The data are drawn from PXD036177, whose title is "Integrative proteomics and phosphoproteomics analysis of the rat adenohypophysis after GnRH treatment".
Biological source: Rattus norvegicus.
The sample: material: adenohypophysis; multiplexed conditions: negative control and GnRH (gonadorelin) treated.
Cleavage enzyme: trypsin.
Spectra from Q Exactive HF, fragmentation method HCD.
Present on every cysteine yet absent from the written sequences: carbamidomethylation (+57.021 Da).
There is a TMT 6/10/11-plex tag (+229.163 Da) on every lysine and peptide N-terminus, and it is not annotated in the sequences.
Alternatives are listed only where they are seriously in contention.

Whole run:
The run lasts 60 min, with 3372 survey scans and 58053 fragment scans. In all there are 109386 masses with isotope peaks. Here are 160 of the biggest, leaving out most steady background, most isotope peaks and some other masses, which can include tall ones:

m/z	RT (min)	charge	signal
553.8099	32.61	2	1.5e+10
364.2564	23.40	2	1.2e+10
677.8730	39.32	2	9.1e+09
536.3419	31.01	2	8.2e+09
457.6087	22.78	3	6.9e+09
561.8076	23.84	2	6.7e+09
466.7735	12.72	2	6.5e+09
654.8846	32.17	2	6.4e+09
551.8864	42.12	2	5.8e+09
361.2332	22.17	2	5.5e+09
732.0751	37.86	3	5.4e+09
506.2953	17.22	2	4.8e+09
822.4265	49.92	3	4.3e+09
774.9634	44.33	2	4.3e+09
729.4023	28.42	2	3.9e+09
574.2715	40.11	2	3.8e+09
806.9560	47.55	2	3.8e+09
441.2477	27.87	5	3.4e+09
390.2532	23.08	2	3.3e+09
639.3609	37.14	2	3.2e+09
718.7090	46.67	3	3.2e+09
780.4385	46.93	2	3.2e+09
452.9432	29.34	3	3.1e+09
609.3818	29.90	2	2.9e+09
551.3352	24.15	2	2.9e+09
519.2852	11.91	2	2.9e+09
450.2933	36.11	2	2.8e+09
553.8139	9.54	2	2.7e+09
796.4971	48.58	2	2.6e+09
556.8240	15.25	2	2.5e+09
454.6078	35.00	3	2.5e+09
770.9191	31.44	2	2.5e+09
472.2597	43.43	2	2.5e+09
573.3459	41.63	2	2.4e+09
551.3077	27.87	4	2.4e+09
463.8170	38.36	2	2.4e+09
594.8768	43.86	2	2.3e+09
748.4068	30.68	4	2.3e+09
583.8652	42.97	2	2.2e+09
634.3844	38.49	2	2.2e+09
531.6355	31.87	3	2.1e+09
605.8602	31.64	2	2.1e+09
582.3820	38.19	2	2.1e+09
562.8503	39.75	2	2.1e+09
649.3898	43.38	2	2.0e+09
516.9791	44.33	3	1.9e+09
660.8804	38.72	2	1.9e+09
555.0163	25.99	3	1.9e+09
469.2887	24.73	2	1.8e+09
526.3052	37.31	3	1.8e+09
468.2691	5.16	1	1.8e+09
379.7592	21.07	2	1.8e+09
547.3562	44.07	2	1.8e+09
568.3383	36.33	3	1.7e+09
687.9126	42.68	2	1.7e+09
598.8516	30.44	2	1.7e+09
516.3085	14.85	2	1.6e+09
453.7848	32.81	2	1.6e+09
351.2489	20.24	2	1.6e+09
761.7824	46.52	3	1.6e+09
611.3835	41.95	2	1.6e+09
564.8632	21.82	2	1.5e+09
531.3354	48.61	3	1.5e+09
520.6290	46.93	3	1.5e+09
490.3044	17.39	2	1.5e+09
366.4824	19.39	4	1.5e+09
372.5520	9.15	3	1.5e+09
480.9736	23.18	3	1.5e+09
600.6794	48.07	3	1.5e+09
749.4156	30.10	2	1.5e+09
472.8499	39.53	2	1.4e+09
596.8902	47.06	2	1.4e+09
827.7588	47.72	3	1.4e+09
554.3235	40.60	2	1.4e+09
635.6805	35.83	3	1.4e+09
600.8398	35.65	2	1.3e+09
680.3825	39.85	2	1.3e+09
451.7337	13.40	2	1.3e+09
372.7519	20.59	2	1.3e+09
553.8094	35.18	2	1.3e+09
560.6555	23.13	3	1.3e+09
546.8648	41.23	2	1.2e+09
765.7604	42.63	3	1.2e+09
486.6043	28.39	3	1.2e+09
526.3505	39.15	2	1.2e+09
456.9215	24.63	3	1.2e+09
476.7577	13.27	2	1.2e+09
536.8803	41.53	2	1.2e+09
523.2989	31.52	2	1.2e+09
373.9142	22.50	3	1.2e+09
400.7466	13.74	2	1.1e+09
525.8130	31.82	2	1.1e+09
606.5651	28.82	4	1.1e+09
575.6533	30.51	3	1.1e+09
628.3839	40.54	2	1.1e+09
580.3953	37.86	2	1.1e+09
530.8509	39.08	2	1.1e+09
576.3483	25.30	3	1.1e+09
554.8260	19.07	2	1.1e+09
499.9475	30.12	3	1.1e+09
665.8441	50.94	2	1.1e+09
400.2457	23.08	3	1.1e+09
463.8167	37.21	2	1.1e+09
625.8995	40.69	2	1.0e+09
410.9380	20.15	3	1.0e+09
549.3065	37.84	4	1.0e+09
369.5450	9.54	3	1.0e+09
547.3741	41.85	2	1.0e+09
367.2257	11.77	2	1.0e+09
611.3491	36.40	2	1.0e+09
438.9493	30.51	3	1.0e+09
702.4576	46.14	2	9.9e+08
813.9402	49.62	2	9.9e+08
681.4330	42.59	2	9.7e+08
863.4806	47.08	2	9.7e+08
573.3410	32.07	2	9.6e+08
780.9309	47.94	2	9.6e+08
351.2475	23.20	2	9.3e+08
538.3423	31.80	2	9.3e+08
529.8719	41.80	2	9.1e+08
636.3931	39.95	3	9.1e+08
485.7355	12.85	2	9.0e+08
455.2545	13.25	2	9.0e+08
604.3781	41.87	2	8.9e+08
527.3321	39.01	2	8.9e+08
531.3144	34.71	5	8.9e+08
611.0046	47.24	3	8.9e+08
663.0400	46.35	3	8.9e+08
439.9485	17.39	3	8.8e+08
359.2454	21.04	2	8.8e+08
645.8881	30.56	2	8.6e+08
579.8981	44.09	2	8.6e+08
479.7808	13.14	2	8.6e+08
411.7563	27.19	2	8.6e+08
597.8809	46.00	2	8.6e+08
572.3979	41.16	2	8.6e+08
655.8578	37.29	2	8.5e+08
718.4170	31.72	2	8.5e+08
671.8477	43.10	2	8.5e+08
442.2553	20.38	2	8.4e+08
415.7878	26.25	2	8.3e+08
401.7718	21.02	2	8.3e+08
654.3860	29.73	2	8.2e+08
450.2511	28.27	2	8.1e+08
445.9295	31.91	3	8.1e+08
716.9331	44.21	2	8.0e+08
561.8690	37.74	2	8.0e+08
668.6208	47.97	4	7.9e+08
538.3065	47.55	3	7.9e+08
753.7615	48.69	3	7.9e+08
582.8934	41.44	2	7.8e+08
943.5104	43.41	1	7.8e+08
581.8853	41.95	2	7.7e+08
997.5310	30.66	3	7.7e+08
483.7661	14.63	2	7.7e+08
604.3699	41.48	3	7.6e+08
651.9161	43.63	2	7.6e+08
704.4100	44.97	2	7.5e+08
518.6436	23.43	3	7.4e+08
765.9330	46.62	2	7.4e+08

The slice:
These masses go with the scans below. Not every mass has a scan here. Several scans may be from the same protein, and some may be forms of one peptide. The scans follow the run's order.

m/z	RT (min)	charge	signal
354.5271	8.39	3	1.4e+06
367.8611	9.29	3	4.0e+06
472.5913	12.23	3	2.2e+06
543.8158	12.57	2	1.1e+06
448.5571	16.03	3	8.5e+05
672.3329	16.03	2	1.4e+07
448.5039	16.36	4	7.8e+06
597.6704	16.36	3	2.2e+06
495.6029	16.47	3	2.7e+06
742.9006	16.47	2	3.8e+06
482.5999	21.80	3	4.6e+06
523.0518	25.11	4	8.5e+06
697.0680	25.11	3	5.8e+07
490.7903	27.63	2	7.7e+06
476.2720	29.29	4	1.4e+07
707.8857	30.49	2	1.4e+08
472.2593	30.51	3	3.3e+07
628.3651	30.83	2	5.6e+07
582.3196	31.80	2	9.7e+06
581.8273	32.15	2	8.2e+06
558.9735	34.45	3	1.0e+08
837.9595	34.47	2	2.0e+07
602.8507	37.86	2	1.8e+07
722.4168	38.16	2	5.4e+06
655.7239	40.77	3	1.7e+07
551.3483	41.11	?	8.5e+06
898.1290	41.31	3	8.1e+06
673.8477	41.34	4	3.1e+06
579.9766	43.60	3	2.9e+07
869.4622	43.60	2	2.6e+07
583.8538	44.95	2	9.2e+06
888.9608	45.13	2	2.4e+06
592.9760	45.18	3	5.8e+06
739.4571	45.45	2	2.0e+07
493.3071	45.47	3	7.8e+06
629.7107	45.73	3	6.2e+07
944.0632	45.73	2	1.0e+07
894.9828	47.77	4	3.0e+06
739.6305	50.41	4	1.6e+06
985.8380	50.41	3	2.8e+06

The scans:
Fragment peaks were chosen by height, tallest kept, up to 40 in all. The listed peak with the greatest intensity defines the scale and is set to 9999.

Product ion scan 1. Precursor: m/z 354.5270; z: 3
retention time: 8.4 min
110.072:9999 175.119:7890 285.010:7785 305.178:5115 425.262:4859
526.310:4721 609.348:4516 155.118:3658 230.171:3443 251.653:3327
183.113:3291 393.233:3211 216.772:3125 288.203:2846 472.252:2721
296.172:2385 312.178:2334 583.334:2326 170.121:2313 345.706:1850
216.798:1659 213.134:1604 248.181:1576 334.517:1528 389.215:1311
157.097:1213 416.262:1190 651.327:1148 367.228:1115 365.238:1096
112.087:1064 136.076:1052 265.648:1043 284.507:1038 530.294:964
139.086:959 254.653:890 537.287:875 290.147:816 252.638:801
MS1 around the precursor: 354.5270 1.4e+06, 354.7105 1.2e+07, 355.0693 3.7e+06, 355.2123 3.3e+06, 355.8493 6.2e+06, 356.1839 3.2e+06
Annotation:
175.119 y1
312.178 y2
393.233 b1
537.287 b3
651.327 b4
365.238 a1
110.072 Imm-H
112.087 Imm-R-NH3
136.076 Imm-Y
230.171 tag ion
Top candidate: YGSNVHR, 0.95
Protein: Neurabin-2 (Ppp1r9b, O35274)

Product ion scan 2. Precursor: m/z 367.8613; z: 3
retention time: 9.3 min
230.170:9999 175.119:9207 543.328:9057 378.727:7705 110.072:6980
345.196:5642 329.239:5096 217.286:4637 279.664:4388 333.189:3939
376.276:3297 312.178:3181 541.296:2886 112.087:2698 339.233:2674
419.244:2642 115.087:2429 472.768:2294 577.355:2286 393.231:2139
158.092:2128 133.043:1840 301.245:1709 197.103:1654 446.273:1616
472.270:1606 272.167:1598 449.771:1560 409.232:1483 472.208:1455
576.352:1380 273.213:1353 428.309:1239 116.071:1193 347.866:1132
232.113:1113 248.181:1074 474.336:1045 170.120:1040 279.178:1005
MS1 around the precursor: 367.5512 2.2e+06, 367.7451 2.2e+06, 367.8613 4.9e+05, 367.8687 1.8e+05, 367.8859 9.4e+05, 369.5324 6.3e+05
Annotation: none made
Top candidate: unknown

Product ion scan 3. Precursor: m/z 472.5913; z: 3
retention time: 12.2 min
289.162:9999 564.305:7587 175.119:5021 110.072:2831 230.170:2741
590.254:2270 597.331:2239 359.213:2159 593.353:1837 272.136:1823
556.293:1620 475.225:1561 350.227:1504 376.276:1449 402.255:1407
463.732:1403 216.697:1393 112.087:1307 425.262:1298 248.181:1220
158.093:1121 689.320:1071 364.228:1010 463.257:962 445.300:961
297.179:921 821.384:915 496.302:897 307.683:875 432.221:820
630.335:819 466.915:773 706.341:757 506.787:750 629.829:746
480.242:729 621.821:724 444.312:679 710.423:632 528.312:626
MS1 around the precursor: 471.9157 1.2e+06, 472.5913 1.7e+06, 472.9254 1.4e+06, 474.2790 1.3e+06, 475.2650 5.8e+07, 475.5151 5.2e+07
Annotation:
175.119 y1
289.162 y2
475.225 y4
590.254 y5
689.320 y6
307.683 b3 2+
364.228 b4 2+
506.787 b7 2+
564.305 b8 2+
158.093 y1-NH3
272.136 y2-NH3
597.331 b3-NH3
466.915 parent-NH3 3+
112.087 Imm-R-NH3
230.170 tag ion
Top candidate: RNNLVDADNR, 0.99
Protein: Eukaryotic translation initiation factor 2D (Eif2d, Q5PPG7)
Further peaks fit a co-eluting peptide: TCGTGNPAHLR/3 at m/z 471.58, with y3 425.262, y4 496.302, y5 593.353, b5 706.341

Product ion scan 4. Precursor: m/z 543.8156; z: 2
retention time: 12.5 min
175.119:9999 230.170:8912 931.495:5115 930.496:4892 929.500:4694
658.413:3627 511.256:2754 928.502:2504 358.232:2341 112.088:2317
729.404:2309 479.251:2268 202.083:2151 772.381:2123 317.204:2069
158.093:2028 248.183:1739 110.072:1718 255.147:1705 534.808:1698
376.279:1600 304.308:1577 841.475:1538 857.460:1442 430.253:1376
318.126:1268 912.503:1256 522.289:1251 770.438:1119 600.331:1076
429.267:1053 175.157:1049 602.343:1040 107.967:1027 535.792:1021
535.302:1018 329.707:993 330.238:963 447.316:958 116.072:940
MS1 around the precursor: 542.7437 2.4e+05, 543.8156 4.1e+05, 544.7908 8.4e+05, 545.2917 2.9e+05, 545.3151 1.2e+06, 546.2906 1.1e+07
Annotation:
175.119 y1
729.404 y9
358.232 b1
429.267 b2
600.331 b5
770.438 b7
841.475 b8
158.093 y1-NH3
330.238 a1
534.808 parent-H2O 2+
535.302 parent-NH3 2+
112.088 Imm-R-NH3
230.170 tag ion
Top candidate: QAGGGLGAAR, 0.90
Protein: DENN domain containing 6B (Dennd6b, D3ZAE3)

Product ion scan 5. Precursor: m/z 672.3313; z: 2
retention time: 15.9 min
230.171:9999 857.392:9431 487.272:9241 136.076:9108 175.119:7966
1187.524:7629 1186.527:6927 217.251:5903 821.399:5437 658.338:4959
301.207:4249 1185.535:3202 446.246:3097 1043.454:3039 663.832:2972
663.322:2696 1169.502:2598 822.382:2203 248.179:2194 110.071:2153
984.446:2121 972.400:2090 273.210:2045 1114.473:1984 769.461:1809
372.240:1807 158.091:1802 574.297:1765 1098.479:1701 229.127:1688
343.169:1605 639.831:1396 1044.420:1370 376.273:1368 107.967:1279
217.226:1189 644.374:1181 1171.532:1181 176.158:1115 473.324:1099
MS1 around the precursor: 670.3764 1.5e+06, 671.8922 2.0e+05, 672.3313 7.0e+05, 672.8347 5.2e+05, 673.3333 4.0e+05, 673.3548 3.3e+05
Annotation:
175.119 y1
857.392 y7
1043.454 y9
301.207 b1
372.240 b2
487.272 b3
658.338 b5
821.399 b6
158.091 y1-NH3
229.127 y2-NH3
343.169 y3-NH3
273.210 a1
663.322 parent-H2O 2+
136.076 Imm-Y
230.171 tag ion
Top candidate: AADGNYYNAR, 0.99
Protein: D-glutamate cyclase, mitochondrial (Dglucy, D4A9W3)

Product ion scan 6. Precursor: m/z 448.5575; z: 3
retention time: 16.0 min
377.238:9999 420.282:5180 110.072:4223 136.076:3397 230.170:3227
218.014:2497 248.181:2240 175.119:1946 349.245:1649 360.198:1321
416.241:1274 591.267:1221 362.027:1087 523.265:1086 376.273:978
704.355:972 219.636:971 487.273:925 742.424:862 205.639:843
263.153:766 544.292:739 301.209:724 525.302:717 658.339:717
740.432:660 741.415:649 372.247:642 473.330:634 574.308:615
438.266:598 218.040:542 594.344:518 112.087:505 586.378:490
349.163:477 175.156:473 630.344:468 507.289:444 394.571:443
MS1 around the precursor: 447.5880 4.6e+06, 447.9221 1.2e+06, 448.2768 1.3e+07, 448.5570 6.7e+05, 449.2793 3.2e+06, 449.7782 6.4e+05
Same neutral mass as scan 5, in a different charge state and at about the same time. Recurring here: scan 5's b1, b2, b3, b5 and y1.
Annotation:
175.119 y1
360.198 y3
523.265 y4
301.209 b1
372.247 b2
487.273 b3
544.292 b4
658.339 b5
630.344 a5
112.087 Imm-R-NH3
136.076 Imm-Y
230.170 tag ion
Top candidate: AADGNYYNAR, 0.99
Protein: D-glutamate cyclase, mitochondrial (Dglucy, D4A9W3)

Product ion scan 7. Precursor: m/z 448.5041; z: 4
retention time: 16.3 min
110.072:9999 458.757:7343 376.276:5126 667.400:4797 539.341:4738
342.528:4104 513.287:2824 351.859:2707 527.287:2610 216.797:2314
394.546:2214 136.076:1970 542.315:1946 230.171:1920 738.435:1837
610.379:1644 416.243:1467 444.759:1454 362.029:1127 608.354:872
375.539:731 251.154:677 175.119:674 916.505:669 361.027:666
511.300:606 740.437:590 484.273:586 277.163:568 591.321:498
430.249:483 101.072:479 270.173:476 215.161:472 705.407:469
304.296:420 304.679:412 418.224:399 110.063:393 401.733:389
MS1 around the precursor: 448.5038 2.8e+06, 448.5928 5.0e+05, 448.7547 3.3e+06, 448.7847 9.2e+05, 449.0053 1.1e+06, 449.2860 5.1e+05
Annotation:
376.276 y1
539.341 y2
270.173 y2 2+
610.379 y3
667.400 y4
738.435 y5
251.154 b2 2+
430.249 b6 2+
916.505 b7
458.757 b7 2+
527.287 b8 2+
351.859 b8 3+
375.539 b9 3+
591.321 b10 2+
394.546 b10 3+
418.224 b11 3+
484.273 b2-NH3
110.072 Imm-H
136.076 Imm-Y
230.171 tag ion
Top candidate: RDLTGSGHAGAYK, 0.99
Protein: D-glutamate cyclase, mitochondrial (Dglucy, D4A9W3)
Further peaks fit a co-eluting peptide: SPQPPPPAPAR/3 at m/z 448.59, with y1 175.119, y5 511.300, b3 542.315, y6 608.354, y7 705.407

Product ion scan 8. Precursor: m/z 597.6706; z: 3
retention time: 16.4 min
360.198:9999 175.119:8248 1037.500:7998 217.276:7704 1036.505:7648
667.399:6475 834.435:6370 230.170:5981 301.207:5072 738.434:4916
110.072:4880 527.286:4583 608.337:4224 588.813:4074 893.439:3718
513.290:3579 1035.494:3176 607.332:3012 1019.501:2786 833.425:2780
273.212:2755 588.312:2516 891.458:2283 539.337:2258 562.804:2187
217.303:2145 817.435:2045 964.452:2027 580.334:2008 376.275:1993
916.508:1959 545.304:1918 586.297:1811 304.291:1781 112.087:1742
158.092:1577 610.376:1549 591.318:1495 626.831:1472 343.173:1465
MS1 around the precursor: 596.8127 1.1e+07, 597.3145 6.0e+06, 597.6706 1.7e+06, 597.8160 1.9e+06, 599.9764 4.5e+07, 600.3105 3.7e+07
The same neutral mass as scan 7, at another charge and at about the same time. The peaks in common include that scan's b7, b8 2+, b10 2+, y1, y2, y3, y4 and y5.
Annotation:
376.275 y1
539.337 y2
610.376 y3
667.399 y4
738.434 y5
916.508 b7
527.286 b8 2+
562.804 b9 2+
591.318 b10 2+
626.831 b11 2+
110.072 Imm-H
112.087 Imm-R-NH3
230.170 tag ion
Top candidate: RDLTGSGHAGAYK, 0.99
Protein: D-glutamate cyclase, mitochondrial (Dglucy, D4A9W3)

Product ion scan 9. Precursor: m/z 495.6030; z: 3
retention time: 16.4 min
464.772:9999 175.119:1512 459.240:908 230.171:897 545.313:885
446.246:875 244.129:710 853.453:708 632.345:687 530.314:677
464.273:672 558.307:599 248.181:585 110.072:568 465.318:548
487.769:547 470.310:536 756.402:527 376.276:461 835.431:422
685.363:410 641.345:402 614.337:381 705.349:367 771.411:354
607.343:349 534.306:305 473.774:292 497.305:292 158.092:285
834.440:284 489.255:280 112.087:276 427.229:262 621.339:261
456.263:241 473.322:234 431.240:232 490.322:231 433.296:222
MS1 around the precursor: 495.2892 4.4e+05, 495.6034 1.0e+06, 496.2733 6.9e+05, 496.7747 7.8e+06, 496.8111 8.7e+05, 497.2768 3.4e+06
Annotation:
244.129 y2
685.363 y6
756.402 y7
853.453 y8
427.229 y8 2+
446.246 b2
545.313 b3
632.345 b4
621.339 b10 2+
614.337 b4-H2O
112.087 Imm-R-NH3
230.171 tag ion
Top candidate: DTVSPASRPTPQ, 0.99
Protein: D-glutamate cyclase, mitochondrial (Dglucy, D4A9W3)

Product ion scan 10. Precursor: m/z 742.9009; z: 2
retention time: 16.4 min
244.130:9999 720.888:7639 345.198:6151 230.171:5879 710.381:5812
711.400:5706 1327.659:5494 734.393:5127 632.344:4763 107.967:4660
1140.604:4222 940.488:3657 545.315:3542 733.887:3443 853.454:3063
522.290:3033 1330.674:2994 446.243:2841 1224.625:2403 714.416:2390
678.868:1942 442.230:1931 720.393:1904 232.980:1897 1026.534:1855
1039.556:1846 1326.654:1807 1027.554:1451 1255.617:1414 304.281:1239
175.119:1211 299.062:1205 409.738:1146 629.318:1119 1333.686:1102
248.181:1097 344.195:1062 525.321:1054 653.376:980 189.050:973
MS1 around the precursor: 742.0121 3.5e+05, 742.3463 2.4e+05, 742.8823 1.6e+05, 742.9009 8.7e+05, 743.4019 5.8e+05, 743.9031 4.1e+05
The same neutral mass as scan 9, at another charge and at about the same time. Recurring here: scan 9's b2, b3, b4, y2 and y8.
Annotation:
244.130 y2
442.230 y4
853.454 y8
940.488 y9
1039.556 y10
345.198 b1
446.243 b2
545.315 b3
632.344 b4
522.290 b8 2+
1026.534 b8-NH3
733.887 parent-H2O 2+
734.393 parent-NH3 2+
230.171 tag ion
Top candidate: DTVSPASRPTPQ, 0.99
Protein: D-glutamate cyclase, mitochondrial (Dglucy, D4A9W3)

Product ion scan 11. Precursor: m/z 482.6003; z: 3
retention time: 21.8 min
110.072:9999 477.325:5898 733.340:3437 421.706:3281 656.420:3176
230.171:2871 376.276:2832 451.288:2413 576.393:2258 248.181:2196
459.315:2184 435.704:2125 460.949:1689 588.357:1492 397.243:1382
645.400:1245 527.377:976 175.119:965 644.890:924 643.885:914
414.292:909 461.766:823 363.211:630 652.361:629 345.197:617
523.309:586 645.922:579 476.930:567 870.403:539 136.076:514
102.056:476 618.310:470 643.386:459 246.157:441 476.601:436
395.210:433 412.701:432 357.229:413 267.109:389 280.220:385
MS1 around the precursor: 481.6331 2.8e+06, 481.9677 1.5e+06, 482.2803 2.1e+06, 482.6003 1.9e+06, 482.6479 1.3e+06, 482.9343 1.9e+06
Annotation:
376.276 y1
477.325 y2
576.393 y3
357.229 y4 2+
345.197 b1
618.310 b3
733.340 b4
870.403 b5
435.704 b5 2+
459.315 y2-H2O
476.601 parent-H2O 3+
110.072 Imm-H
230.171 tag ion
Top candidate: DLCDHVTK, 0.99
Protein: Caspase-1 (Casp1, P43527)

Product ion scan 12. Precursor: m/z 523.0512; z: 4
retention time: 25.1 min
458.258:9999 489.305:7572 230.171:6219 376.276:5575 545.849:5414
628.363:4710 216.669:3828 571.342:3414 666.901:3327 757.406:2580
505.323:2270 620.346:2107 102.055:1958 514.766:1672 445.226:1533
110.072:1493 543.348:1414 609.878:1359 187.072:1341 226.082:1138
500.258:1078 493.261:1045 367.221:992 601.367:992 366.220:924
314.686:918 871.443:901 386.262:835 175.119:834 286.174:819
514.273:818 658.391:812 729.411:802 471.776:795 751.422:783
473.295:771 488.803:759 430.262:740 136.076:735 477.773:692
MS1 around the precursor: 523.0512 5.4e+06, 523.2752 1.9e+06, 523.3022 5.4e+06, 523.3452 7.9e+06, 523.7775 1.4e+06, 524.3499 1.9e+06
Annotation:
376.276 y1
505.323 y2
620.346 y3
489.305 y4 2+
545.849 y5 2+
609.878 y6 2+
666.901 y7 2+
458.258 b3
571.342 b4
628.363 b5
757.406 b6
871.443 b7
601.367 y6-NH3 2+
658.391 y7-NH3 2+
751.422 y9-NH3 2+
430.262 a3
543.348 a4
729.411 a6
187.072 internal GE
473.295 internal KD
102.055 Imm-E
230.171 tag ion
Top candidate: GGNLGENQIKDEK, 0.99
Protein: Non-muscle caldesmon (Cald1, Q62736)

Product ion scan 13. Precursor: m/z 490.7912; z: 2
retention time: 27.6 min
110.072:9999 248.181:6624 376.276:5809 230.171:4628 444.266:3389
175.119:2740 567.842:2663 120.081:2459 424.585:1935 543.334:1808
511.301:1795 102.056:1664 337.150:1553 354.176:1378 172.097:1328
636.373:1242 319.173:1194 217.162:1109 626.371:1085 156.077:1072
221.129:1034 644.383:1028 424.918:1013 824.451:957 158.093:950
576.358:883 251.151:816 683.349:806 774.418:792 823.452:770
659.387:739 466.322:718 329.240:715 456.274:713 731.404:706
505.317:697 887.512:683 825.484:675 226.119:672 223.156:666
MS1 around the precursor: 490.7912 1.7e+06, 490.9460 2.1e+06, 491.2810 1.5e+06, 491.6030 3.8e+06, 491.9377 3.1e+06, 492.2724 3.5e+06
Annotation:
175.119 y1
659.387 b5
158.093 y1-NH3
120.081 Imm-F
230.171 tag ion
Top candidate: ATLSGFR, 0.90
Protein: Beta-galactoside alpha-2,6-sialyltransferase 1 (St6gal1, P13721)

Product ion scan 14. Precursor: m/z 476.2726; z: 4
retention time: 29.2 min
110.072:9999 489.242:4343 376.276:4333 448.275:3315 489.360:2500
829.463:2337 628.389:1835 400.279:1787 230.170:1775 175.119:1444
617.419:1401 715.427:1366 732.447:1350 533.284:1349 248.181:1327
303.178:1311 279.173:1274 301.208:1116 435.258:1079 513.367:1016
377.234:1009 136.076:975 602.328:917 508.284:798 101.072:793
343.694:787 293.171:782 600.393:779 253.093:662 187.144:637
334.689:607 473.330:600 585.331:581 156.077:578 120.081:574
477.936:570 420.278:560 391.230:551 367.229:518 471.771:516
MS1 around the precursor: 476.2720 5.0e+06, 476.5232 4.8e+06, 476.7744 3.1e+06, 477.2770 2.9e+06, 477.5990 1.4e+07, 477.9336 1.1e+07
Annotation:
376.276 y1
489.360 y2
617.419 y3
732.447 y4
435.258 y5 2+
301.208 b1
448.275 b2
585.331 b3
293.171 b3 2+
343.694 b4 2+
600.393 y3-NH3
334.689 b4-H2O 2+
391.230 b5-H2O 2+
508.284 b7-H2O 2+
420.278 a2
471.771 parent-H2O 4+
253.093 internal HD
101.072 Imm-Q
110.072 Imm-H
120.081 Imm-F
136.076 Imm-Y
230.170 tag ion
Top candidate: AFHTLYAHDQLK, 0.99
Protein: Type II inositol 1,4,5-trisphosphate 5-phosphatase (Inpp5b, D4A2N2)

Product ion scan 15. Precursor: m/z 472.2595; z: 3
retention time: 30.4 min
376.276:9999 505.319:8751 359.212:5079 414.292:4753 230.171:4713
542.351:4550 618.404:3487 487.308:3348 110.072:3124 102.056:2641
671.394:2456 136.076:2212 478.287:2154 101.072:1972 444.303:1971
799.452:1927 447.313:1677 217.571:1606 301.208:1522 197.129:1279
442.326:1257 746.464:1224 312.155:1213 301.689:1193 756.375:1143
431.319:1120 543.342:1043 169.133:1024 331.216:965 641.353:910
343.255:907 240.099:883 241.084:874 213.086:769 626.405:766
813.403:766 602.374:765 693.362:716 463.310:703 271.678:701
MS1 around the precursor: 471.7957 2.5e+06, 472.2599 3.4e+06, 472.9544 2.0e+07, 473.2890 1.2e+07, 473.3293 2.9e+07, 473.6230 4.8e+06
Annotation:
376.276 y1
505.319 y2
602.374 y3
301.689 y3 2+
331.216 b1
478.287 b2
641.353 b3
756.375 b4
813.403 b5
487.308 y2-H2O
102.056 Imm-E
136.076 Imm-Y
230.171 tag ion
Top candidate: TFYDGPEK, 0.99
Protein: NADH dehydrogenase [ubiquinone] 1 beta subcomplex subunit 5, mitochondrial (Ndufb5, D4A565)

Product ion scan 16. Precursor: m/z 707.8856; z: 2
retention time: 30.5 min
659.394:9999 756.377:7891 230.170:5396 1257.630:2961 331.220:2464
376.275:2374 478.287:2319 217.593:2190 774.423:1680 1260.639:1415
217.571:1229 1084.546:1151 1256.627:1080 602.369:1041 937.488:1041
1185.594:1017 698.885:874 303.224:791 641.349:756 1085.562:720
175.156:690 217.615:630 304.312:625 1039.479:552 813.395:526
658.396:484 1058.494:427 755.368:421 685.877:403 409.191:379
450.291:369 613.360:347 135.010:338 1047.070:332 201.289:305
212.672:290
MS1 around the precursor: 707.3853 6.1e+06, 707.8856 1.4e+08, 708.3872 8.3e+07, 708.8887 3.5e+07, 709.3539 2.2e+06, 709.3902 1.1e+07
Same neutral mass as scan 15, at another charge and at about the same time. Shared peaks include that scan's b1, b2, b3, b4, b5, y1 and y3.
Annotation:
376.275 y1
602.369 y3
659.394 y4
774.423 y5
937.488 y6
1084.546 y7
331.220 b1
478.287 b2
641.349 b3
756.377 b4
813.395 b5
1039.479 b7
303.224 a1
450.291 a2
613.360 a3
698.885 parent-H2O 2+
230.170 tag ion
Top candidate: TFYDGPEK, 0.99
Protein: NADH dehydrogenase [ubiquinone] 1 beta subcomplex subunit 5, mitochondrial (Ndufb5, D4A565)

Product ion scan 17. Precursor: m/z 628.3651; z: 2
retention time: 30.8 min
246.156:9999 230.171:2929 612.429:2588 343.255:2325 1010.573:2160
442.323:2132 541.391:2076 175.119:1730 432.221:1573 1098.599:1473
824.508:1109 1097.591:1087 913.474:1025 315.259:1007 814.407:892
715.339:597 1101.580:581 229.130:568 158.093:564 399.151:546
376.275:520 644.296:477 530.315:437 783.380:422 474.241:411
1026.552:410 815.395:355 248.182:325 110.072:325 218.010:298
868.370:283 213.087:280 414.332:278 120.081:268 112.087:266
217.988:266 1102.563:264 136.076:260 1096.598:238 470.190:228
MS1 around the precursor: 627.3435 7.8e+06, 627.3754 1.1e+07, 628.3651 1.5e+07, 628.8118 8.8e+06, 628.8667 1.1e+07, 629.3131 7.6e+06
Annotation:
175.119 y1
246.156 y2
432.221 y4
644.296 y6
715.339 y7
814.407 y8
913.474 y9
343.255 b1
442.323 b2
541.391 b3
612.429 b4
824.508 b6
1010.573 b8
158.093 y1-NH3
229.130 y2-NH3
315.259 a1
414.332 a2
213.087 internal PD
399.151 internal PDAD
470.190 internal PDADA
112.087 Imm-R-NH3
230.171 tag ion
Top candidate: LVVAPDADAR, 0.99
Protein: Zinc transporter 7 (Slc30a7, Q5BJM8)

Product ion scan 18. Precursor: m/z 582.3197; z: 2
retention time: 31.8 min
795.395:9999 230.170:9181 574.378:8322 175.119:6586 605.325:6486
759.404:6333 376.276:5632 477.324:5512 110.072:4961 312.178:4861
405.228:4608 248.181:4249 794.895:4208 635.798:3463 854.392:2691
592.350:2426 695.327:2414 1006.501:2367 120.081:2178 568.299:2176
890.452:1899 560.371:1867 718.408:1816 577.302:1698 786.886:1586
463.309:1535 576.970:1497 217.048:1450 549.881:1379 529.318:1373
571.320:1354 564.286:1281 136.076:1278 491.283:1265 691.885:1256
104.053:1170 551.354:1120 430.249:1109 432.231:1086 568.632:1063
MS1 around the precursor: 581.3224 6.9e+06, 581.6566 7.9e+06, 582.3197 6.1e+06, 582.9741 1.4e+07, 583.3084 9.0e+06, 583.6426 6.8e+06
Annotation:
175.119 y1
405.228 y3
430.249 b2
759.404 b5
890.452 b6
104.053 Imm-M
230.170 tag ion
Top candidate: AEITDMVR, 0.99
Protein: Type II inositol 1,4,5-trisphosphate 5-phosphatase (Inpp5b, D4A2N2)

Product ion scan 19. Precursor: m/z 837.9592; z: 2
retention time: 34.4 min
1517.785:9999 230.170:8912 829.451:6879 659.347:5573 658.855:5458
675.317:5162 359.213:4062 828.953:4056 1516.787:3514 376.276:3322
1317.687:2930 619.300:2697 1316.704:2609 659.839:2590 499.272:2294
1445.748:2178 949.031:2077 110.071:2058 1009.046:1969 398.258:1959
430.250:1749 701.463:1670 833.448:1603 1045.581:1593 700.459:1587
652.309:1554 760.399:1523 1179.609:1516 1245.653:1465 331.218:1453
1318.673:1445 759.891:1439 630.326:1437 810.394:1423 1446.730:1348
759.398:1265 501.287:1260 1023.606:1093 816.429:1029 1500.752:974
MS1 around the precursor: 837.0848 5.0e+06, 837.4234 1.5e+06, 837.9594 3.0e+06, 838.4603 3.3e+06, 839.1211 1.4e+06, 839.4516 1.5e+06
Annotation:
376.276 y1
1023.606 y7
1316.704 y10
658.855 y10 2+
359.213 b1
430.250 b2
501.287 b3
652.309 b4
331.218 a1
828.953 parent-H2O 2+
829.451 parent-NH3 2+
230.170 tag ion
Top candidate: EAAENSLVAYK and a sodium ion in place of a proton (+21.982 Da), position not fixed by the fragments, 0.90
Protein: 14-3-3 protein epsilon (Ywhae, P62260)

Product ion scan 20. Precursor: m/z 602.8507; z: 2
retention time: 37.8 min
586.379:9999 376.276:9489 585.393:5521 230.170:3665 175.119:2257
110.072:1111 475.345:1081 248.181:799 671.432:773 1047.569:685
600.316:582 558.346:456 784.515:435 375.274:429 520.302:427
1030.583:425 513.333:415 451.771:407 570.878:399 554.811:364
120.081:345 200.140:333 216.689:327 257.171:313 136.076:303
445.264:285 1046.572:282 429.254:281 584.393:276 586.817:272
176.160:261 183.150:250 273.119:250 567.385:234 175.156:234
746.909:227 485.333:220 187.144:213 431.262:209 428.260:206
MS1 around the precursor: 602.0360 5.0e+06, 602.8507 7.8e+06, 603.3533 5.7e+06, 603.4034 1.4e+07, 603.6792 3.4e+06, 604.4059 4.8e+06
Annotation:
175.119 y1
445.264 b2
558.346 b3
671.432 b4
784.515 b5
1030.583 b7
273.119 y2-NH3
230.170 tag ion
Top candidate: SQLLIMDR, 0.90
Protein: Syntaxin-binding protein 2 (Stxbp2, Q62753)

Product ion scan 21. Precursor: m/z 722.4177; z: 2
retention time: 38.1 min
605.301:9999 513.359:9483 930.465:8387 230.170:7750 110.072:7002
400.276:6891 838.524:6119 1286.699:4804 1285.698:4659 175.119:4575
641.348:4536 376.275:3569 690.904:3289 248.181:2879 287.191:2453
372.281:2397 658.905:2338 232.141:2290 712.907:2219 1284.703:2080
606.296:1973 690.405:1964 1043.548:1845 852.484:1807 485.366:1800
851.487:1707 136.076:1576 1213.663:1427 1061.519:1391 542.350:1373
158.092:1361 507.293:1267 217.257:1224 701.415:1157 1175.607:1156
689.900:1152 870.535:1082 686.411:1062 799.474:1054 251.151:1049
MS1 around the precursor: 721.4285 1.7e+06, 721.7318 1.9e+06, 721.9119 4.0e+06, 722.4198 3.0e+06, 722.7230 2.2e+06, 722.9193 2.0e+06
Annotation:
175.119 y1
605.301 y6
930.465 y9
1043.548 y10
287.191 b1
400.276 b2
513.359 b3
838.524 b6
158.092 y1-NH3
372.281 a2
485.366 a3
712.907 parent-H2O 2+
230.170 tag ion
Top candidate: GLLPLDQSSGAR isolated at M+1, 0.70; else something unlisted, 0.30
Protein: Type II inositol 1,4,5-trisphosphate 5-phosphatase (Inpp5b, D4A2N2), if the peptide is right

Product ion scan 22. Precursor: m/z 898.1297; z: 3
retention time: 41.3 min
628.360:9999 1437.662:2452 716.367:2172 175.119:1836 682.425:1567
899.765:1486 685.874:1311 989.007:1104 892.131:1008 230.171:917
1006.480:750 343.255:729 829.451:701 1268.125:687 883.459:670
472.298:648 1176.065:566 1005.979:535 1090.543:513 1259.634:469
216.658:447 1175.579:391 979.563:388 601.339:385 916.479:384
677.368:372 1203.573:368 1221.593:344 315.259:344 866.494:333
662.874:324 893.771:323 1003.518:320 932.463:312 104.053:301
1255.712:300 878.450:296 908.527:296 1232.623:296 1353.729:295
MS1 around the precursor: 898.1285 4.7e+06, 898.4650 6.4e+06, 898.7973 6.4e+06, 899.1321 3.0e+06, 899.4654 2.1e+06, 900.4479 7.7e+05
Annotation:
175.119 y1
682.425 y6
1255.712 y12
628.360 y12 2+
685.874 y13 2+
932.463 y18 2+
989.007 y19 2+
343.255 b1
472.298 b2
601.339 b3
716.367 b4
829.451 b5
916.479 b6
1003.518 b7
1090.543 b8
1221.593 b9
1437.662 b11
1005.979 b17 2+
1259.634 b22 2+
908.527 y8-NH3
979.563 y9-NH3
1203.573 b9-H2O
315.259 a1
892.131 parent-H2O 3+
104.053 Imm-M
230.171 tag ion
1006.480 b17 2+ isotope
Top candidate: LEEDISSSMTN[+0.9840]STAASRPPVTLR, 0.99
Protein: Poly(rC) binding protein 2 (Pcbp2, A0A8I6AP00)

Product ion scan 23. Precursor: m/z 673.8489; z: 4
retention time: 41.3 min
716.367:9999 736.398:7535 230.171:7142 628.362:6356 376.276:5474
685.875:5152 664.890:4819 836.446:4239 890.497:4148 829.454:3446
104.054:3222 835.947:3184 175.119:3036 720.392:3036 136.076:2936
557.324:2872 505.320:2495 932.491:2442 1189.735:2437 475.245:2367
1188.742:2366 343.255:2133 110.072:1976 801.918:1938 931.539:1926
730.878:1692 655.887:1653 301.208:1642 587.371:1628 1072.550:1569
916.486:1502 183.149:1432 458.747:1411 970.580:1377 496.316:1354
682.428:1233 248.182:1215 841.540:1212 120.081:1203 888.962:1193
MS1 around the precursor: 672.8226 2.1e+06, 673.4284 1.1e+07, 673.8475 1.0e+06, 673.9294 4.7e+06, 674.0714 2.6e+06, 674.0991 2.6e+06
Same neutral mass as scan 22, at another charge and at about the same time. Recurring here: that scan's b1, b4, b5, b6, y1, y6, y12 2+ and y13 2+.
Annotation:
175.119 y1
682.428 y6
628.362 y12 2+
685.875 y13 2+
736.398 y14 2+
801.918 y15 2+
888.962 y17 2+
343.255 b1
716.367 b4
829.454 b5
916.486 b6
1072.550 b8-H2O
104.054 Imm-M
230.171 tag ion
Top candidate: LEEDISSSMTN[+0.9840]STAASRPPVTLR, 0.90
Protein: Poly(rC) binding protein 2 (Pcbp2, A0A8I6AP00)

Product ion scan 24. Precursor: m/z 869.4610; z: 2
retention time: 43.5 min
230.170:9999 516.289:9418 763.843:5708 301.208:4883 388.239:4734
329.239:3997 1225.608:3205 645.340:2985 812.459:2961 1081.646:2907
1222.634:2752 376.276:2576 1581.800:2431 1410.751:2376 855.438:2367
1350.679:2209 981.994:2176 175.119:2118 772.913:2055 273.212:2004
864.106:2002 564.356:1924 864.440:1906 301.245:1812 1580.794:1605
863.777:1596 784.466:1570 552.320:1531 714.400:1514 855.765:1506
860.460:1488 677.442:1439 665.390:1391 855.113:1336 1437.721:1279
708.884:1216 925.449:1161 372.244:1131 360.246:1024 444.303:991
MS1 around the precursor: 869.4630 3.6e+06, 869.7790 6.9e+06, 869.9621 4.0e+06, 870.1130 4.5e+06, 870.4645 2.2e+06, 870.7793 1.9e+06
Annotation:
175.119 y1
516.289 y5
925.449 y8
1437.721 y13
301.208 b1
388.239 b2
714.400 b5
1222.634 b9
1350.679 b11
273.212 a1
360.246 a2
860.460 parent-H2O 2+
230.170 tag ion
Top candidate: ASPTQVFFDGANVR, 0.99
Protein: ATP synthase F(1) complex subunit delta, mitochondrial (Atp5f1d, P35434)

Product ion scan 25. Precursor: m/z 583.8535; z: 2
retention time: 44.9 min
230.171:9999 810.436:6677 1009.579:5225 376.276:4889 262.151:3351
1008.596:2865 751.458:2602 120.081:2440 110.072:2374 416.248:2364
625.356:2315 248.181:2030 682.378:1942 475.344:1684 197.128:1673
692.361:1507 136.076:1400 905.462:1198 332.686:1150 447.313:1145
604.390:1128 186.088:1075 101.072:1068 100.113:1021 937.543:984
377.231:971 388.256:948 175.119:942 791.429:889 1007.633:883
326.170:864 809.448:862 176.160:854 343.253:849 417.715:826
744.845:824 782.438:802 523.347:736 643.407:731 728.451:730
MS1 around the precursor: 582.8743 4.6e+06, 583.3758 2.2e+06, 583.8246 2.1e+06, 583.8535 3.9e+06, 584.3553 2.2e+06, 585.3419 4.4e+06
Annotation: none made
Top candidate: no reliable match

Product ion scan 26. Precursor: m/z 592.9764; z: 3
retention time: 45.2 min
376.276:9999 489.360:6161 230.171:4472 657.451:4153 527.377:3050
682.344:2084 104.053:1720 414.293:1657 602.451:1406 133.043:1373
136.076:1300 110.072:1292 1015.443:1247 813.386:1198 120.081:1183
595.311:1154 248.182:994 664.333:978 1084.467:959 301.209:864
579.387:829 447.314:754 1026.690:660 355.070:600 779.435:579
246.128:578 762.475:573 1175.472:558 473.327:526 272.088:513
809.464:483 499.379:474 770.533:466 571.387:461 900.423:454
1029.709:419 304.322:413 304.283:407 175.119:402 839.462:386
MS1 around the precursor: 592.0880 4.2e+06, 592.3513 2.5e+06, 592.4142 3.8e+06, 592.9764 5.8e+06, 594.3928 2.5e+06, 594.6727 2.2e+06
Annotation:
376.276 y1
489.360 y2
762.475 y4
595.311 b3
682.344 b4
813.386 b5
900.423 b6
1015.443 b7
1175.472 b8
664.333 b4-H2O
104.053 Imm-M
133.043 Imm-C(cam)
136.076 Imm-Y
230.171 tag ion
Top candidate: MYASMSDCLIK, 0.99
Protein: Mitochondrial glutamate carrier 1 (Slc25a22, A0A0G2K5L2)

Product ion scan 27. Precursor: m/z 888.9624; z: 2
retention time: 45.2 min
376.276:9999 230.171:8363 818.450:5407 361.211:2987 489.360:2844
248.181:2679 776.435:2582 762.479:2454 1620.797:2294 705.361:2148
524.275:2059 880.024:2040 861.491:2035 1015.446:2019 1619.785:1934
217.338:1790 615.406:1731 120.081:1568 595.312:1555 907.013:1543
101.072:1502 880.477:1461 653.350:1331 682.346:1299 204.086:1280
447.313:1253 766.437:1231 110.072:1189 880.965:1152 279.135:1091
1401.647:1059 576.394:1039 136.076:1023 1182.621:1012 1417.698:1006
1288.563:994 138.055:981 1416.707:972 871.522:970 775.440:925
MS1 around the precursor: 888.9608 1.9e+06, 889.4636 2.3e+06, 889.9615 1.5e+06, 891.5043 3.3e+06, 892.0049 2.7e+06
The same neutral mass as scan 26, in a different charge state and at about the same time. Recurring here: scan 26's b3, b4, b7, y1, y2 and y4.
Annotation:
376.276 y1
489.360 y2
762.479 y4
1416.707 y10
361.211 b1
524.275 b2
595.312 b3
682.346 b4
1015.446 b7
1288.563 b9
1401.647 b10
136.076 Imm-Y
230.171 tag ion
Top candidate: MYASMSDCLIK, 0.99
Protein: Mitochondrial glutamate carrier 1 (Slc25a22, A0A0G2K5L2)

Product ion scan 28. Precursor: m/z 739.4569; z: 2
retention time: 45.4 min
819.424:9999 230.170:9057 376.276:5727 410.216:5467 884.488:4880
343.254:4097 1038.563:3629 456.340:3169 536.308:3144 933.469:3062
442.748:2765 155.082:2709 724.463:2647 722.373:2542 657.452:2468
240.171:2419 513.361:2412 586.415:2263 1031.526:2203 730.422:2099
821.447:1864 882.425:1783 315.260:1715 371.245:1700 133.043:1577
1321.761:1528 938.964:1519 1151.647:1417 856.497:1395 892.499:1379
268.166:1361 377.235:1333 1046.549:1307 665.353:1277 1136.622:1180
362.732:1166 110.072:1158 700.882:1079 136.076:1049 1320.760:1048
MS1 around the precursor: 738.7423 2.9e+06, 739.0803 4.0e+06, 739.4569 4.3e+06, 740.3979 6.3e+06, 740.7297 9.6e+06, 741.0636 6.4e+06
Annotation:
376.276 y1
586.415 y3
657.452 y4
377.235 b1
892.499 b6
230.170 tag ion
Top candidate: FTITEAPIK, 0.90
Protein: Complement component C9 (C9, Q62930)

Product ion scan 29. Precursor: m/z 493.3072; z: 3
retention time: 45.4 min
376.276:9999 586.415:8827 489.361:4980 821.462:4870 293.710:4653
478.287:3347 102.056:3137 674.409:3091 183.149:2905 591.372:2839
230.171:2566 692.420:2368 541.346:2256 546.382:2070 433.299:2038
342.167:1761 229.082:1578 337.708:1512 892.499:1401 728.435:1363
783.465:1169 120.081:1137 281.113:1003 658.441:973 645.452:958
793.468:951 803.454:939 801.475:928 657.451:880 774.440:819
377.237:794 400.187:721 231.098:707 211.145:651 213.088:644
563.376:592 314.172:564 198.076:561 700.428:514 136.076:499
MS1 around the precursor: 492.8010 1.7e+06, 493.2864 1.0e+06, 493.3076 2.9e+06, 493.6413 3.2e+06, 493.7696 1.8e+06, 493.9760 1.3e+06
The same neutral mass as scan 28, at another charge and at about the same time. Shared peaks include scan 28's b1, b6, y1, y3 and y4.
Annotation:
376.276 y1
489.361 y2
586.415 y3
293.710 y3 2+
657.451 y4
377.237 b1
478.287 b2
591.372 b3
692.420 b4
821.462 b5
892.499 b6
674.409 b4-H2O
803.454 b5-H2O
563.376 a3
793.468 a5
183.149 internal PI-CO
211.145 internal PI
213.088 internal TE-H2O
231.098 internal TE
102.056 Imm-E
120.081 Imm-F
230.171 tag ion
Top candidate: FTITEAPIK, 0.99
Protein: Complement component C9 (C9, Q62930)

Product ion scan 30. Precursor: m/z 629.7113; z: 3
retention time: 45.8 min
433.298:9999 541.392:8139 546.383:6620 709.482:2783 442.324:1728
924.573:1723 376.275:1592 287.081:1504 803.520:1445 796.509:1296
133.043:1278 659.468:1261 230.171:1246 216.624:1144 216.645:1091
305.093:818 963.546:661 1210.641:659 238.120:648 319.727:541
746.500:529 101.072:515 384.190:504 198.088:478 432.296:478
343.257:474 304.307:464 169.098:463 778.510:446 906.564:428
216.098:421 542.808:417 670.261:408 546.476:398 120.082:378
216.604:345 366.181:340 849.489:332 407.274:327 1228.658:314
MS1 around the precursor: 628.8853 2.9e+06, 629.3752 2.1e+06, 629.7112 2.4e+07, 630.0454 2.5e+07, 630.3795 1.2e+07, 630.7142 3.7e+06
Annotation:
376.275 y1
433.298 y2
546.383 y3
659.468 y4
746.500 y5
803.520 y6
963.546 y7
343.257 b1
442.324 b2
541.392 b3
709.482 b5
796.509 b6
924.573 b7
1228.658 b10
778.510 b6-H2O
906.564 b7-H2O
1210.641 b10-H2O
169.098 internal PA
198.088 internal SQ-H2O
216.098 internal SQ
287.081 internal CGS-H2O
305.093 internal CGS
384.190 internal PASQ
101.072 Imm-Q
133.043 Imm-C(cam)
230.171 tag ion
Top candidate: LVVPASQCGSLIGK, 0.99
Protein: Poly(rC) binding protein 2 (Pcbp2, A0A8I6AP00)

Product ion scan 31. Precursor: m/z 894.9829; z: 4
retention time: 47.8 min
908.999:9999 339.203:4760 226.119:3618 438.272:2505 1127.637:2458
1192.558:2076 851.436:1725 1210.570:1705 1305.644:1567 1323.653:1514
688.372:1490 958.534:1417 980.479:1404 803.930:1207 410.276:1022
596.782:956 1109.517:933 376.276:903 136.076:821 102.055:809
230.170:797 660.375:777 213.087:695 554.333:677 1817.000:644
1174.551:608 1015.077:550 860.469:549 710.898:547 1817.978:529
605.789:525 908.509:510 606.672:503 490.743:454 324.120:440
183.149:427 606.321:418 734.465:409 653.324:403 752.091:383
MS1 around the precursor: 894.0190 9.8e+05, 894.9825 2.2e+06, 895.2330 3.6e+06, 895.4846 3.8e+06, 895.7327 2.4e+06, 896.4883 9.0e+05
Annotation:
376.276 y1
554.333 y5 2+
660.375 y7 2+
710.898 y8 2+
803.930 y10 2+
860.469 y11 2+
1817.000 y12
908.999 y12 2+
958.534 y13 2+
1015.077 y14 2+
1127.637 y16 2+
752.091 y16 3+
688.372 b4
851.436 b5
980.479 b6
1109.517 b7
1210.570 b8
1323.653 b9
1192.558 b8-H2O
1305.644 b9-H2O
213.087 internal PD
226.119 internal PQ
339.203 internal IPQ
438.272 internal PQLV
102.055 Imm-E
136.076 Imm-Y
230.170 tag ion
Top candidate: VTEEYEETIPQLVPIGETPDKENMK, 0.99
Protein: Ribosomal L1 domain-containing protein 1 (Rsl1d1, Q7TQ86)

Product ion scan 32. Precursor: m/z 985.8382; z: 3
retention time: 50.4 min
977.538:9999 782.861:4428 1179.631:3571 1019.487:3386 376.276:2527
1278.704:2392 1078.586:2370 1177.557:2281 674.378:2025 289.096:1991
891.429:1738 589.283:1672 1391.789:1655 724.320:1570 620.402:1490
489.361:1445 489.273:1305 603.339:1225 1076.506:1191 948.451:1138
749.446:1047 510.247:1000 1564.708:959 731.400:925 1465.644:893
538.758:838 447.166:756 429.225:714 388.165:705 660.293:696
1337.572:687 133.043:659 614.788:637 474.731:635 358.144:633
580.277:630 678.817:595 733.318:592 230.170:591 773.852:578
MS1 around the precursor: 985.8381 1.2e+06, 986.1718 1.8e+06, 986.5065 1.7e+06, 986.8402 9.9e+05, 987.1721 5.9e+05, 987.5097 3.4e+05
Annotation:
376.276 y1
489.361 y2
620.402 y3
749.446 y4
977.538 y6
489.273 y6 2+
1078.586 y7
1179.631 y8
1278.704 y9
1391.789 y10
603.339 b3
674.378 b4
731.400 b5
891.429 b6
948.451 b7
1019.487 b8
1076.506 b9
1177.557 b10
1465.644 b12
1564.708 b13
289.096 internal CQ
358.144 internal PME
388.165 internal CQV
447.166 internal GTCQ
133.043 Imm-C(cam)
230.170 tag ion
Top candidate: EMLAGCGAGTCQVIVTTPMEMLK, 0.99
Protein: Mitochondrial glutamate carrier 1 (Slc25a22, A0A0G2K5L2)

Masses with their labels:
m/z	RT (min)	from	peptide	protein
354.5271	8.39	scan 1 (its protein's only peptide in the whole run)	YGSNVHR	Ppp1r9b (rests on one peptide)
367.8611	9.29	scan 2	no label	-
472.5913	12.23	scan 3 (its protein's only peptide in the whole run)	RNNLVDADNR	Eif2d (rests on one peptide)
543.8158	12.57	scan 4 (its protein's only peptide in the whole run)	QAGGGLGAAR	Dennd6b (rests on one peptide)
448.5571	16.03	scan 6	AADGNYYNAR	Dglucy
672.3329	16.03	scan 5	AADGNYYNAR	Dglucy
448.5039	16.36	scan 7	RDLTGSGHAGAYK	Dglucy
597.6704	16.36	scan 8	RDLTGSGHAGAYK	Dglucy
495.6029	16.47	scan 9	DTVSPASRPTPQ	Dglucy
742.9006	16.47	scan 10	DTVSPASRPTPQ	Dglucy
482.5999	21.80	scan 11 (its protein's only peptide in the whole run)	DLCDHVTK	Casp1 (rests on one peptide)
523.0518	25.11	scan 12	GGNLGENQIKDEK	Cald1
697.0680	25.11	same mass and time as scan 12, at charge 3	GGNLGENQIKDEK	Cald1
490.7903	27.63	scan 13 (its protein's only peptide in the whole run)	ATLSGFR	St6gal1 (rests on one peptide)
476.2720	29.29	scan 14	AFHTLYAHDQLK	Inpp5b
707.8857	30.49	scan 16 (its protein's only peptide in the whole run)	TFYDGPEK	Ndufb5 (rests on one peptide)
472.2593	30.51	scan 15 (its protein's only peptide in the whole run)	TFYDGPEK	Ndufb5 (rests on one peptide)
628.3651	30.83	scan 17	LVVAPDADAR	Slc30a7
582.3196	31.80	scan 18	AEITDMVR	Inpp5b
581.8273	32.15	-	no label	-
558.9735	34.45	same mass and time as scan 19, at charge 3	EAAENSLVAYK plus a sodium ion in place of a proton (+21.982 Da), site not determined	Ywhae
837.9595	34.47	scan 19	EAAENSLVAYK plus a sodium ion in place of a proton (+21.982 Da), site not determined	Ywhae
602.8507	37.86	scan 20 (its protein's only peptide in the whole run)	SQLLIMDR	Stxbp2 (rests on one peptide)
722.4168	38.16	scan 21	GLLPLDQSSGAR isolated at M+1 (uncertain)	Inpp5b, if the peptide is right
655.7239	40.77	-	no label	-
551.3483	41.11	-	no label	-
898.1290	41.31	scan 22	LEEDISSSMTN[+0.9840]STAASRPPVTLR	Pcbp2
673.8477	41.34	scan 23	LEEDISSSMTN[+0.9840]STAASRPPVTLR	Pcbp2
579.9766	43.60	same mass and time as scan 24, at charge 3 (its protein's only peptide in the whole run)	ASPTQVFFDGANVR	Atp5f1d (rests on one peptide)
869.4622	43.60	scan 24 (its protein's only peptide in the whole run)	ASPTQVFFDGANVR	Atp5f1d (rests on one peptide)
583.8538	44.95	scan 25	no label	-
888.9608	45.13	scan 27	MYASMSDCLIK	Slc25a22
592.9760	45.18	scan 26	MYASMSDCLIK	Slc25a22
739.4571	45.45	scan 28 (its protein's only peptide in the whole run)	FTITEAPIK	C9 (rests on one peptide)
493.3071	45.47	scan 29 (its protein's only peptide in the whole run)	FTITEAPIK	C9 (rests on one peptide)
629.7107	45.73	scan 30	LVVPASQCGSLIGK	Pcbp2
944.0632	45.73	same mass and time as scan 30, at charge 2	LVVPASQCGSLIGK	Pcbp2
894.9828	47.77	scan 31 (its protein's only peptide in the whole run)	VTEEYEETIPQLVPIGETPDKENMK	Rsl1d1 (rests on one peptide)
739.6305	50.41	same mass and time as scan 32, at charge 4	EMLAGCGAGTCQVIVTTPMEMLK	Slc25a22
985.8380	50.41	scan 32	EMLAGCGAGTCQVIVTTPMEMLK	Slc25a22

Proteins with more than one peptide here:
- Scans 5, 6, 7, 8, 9 and 10: 3 peptides of D-glutamate cyclase, mitochondrial (Dglucy, D4A9W3). These scans cover residues 152-164, 274-285 and 456-465 of its 632 residues.
- Scans 14 and 18: 2 peptides of Type II inositol 1,4,5-trisphosphate 5-phosphatase (Inpp5b, D4A2N2). These scans cover residues 299-306 and 551-562 of its 996 residues. Scan 21 may belong here too.
- Scans 22, 23 and 30: 2 peptides of Poly(rC) binding protein 2 (Pcbp2, A0A8I6AP00). These scans cover residues 79-115 of its 467 residues.
- Scans 26, 27 and 32: 2 peptides of Mitochondrial glutamate carrier 1 (Slc25a22, A0A0G2K5L2). These scans cover residues 45-55 and 106-128 of its 323 residues.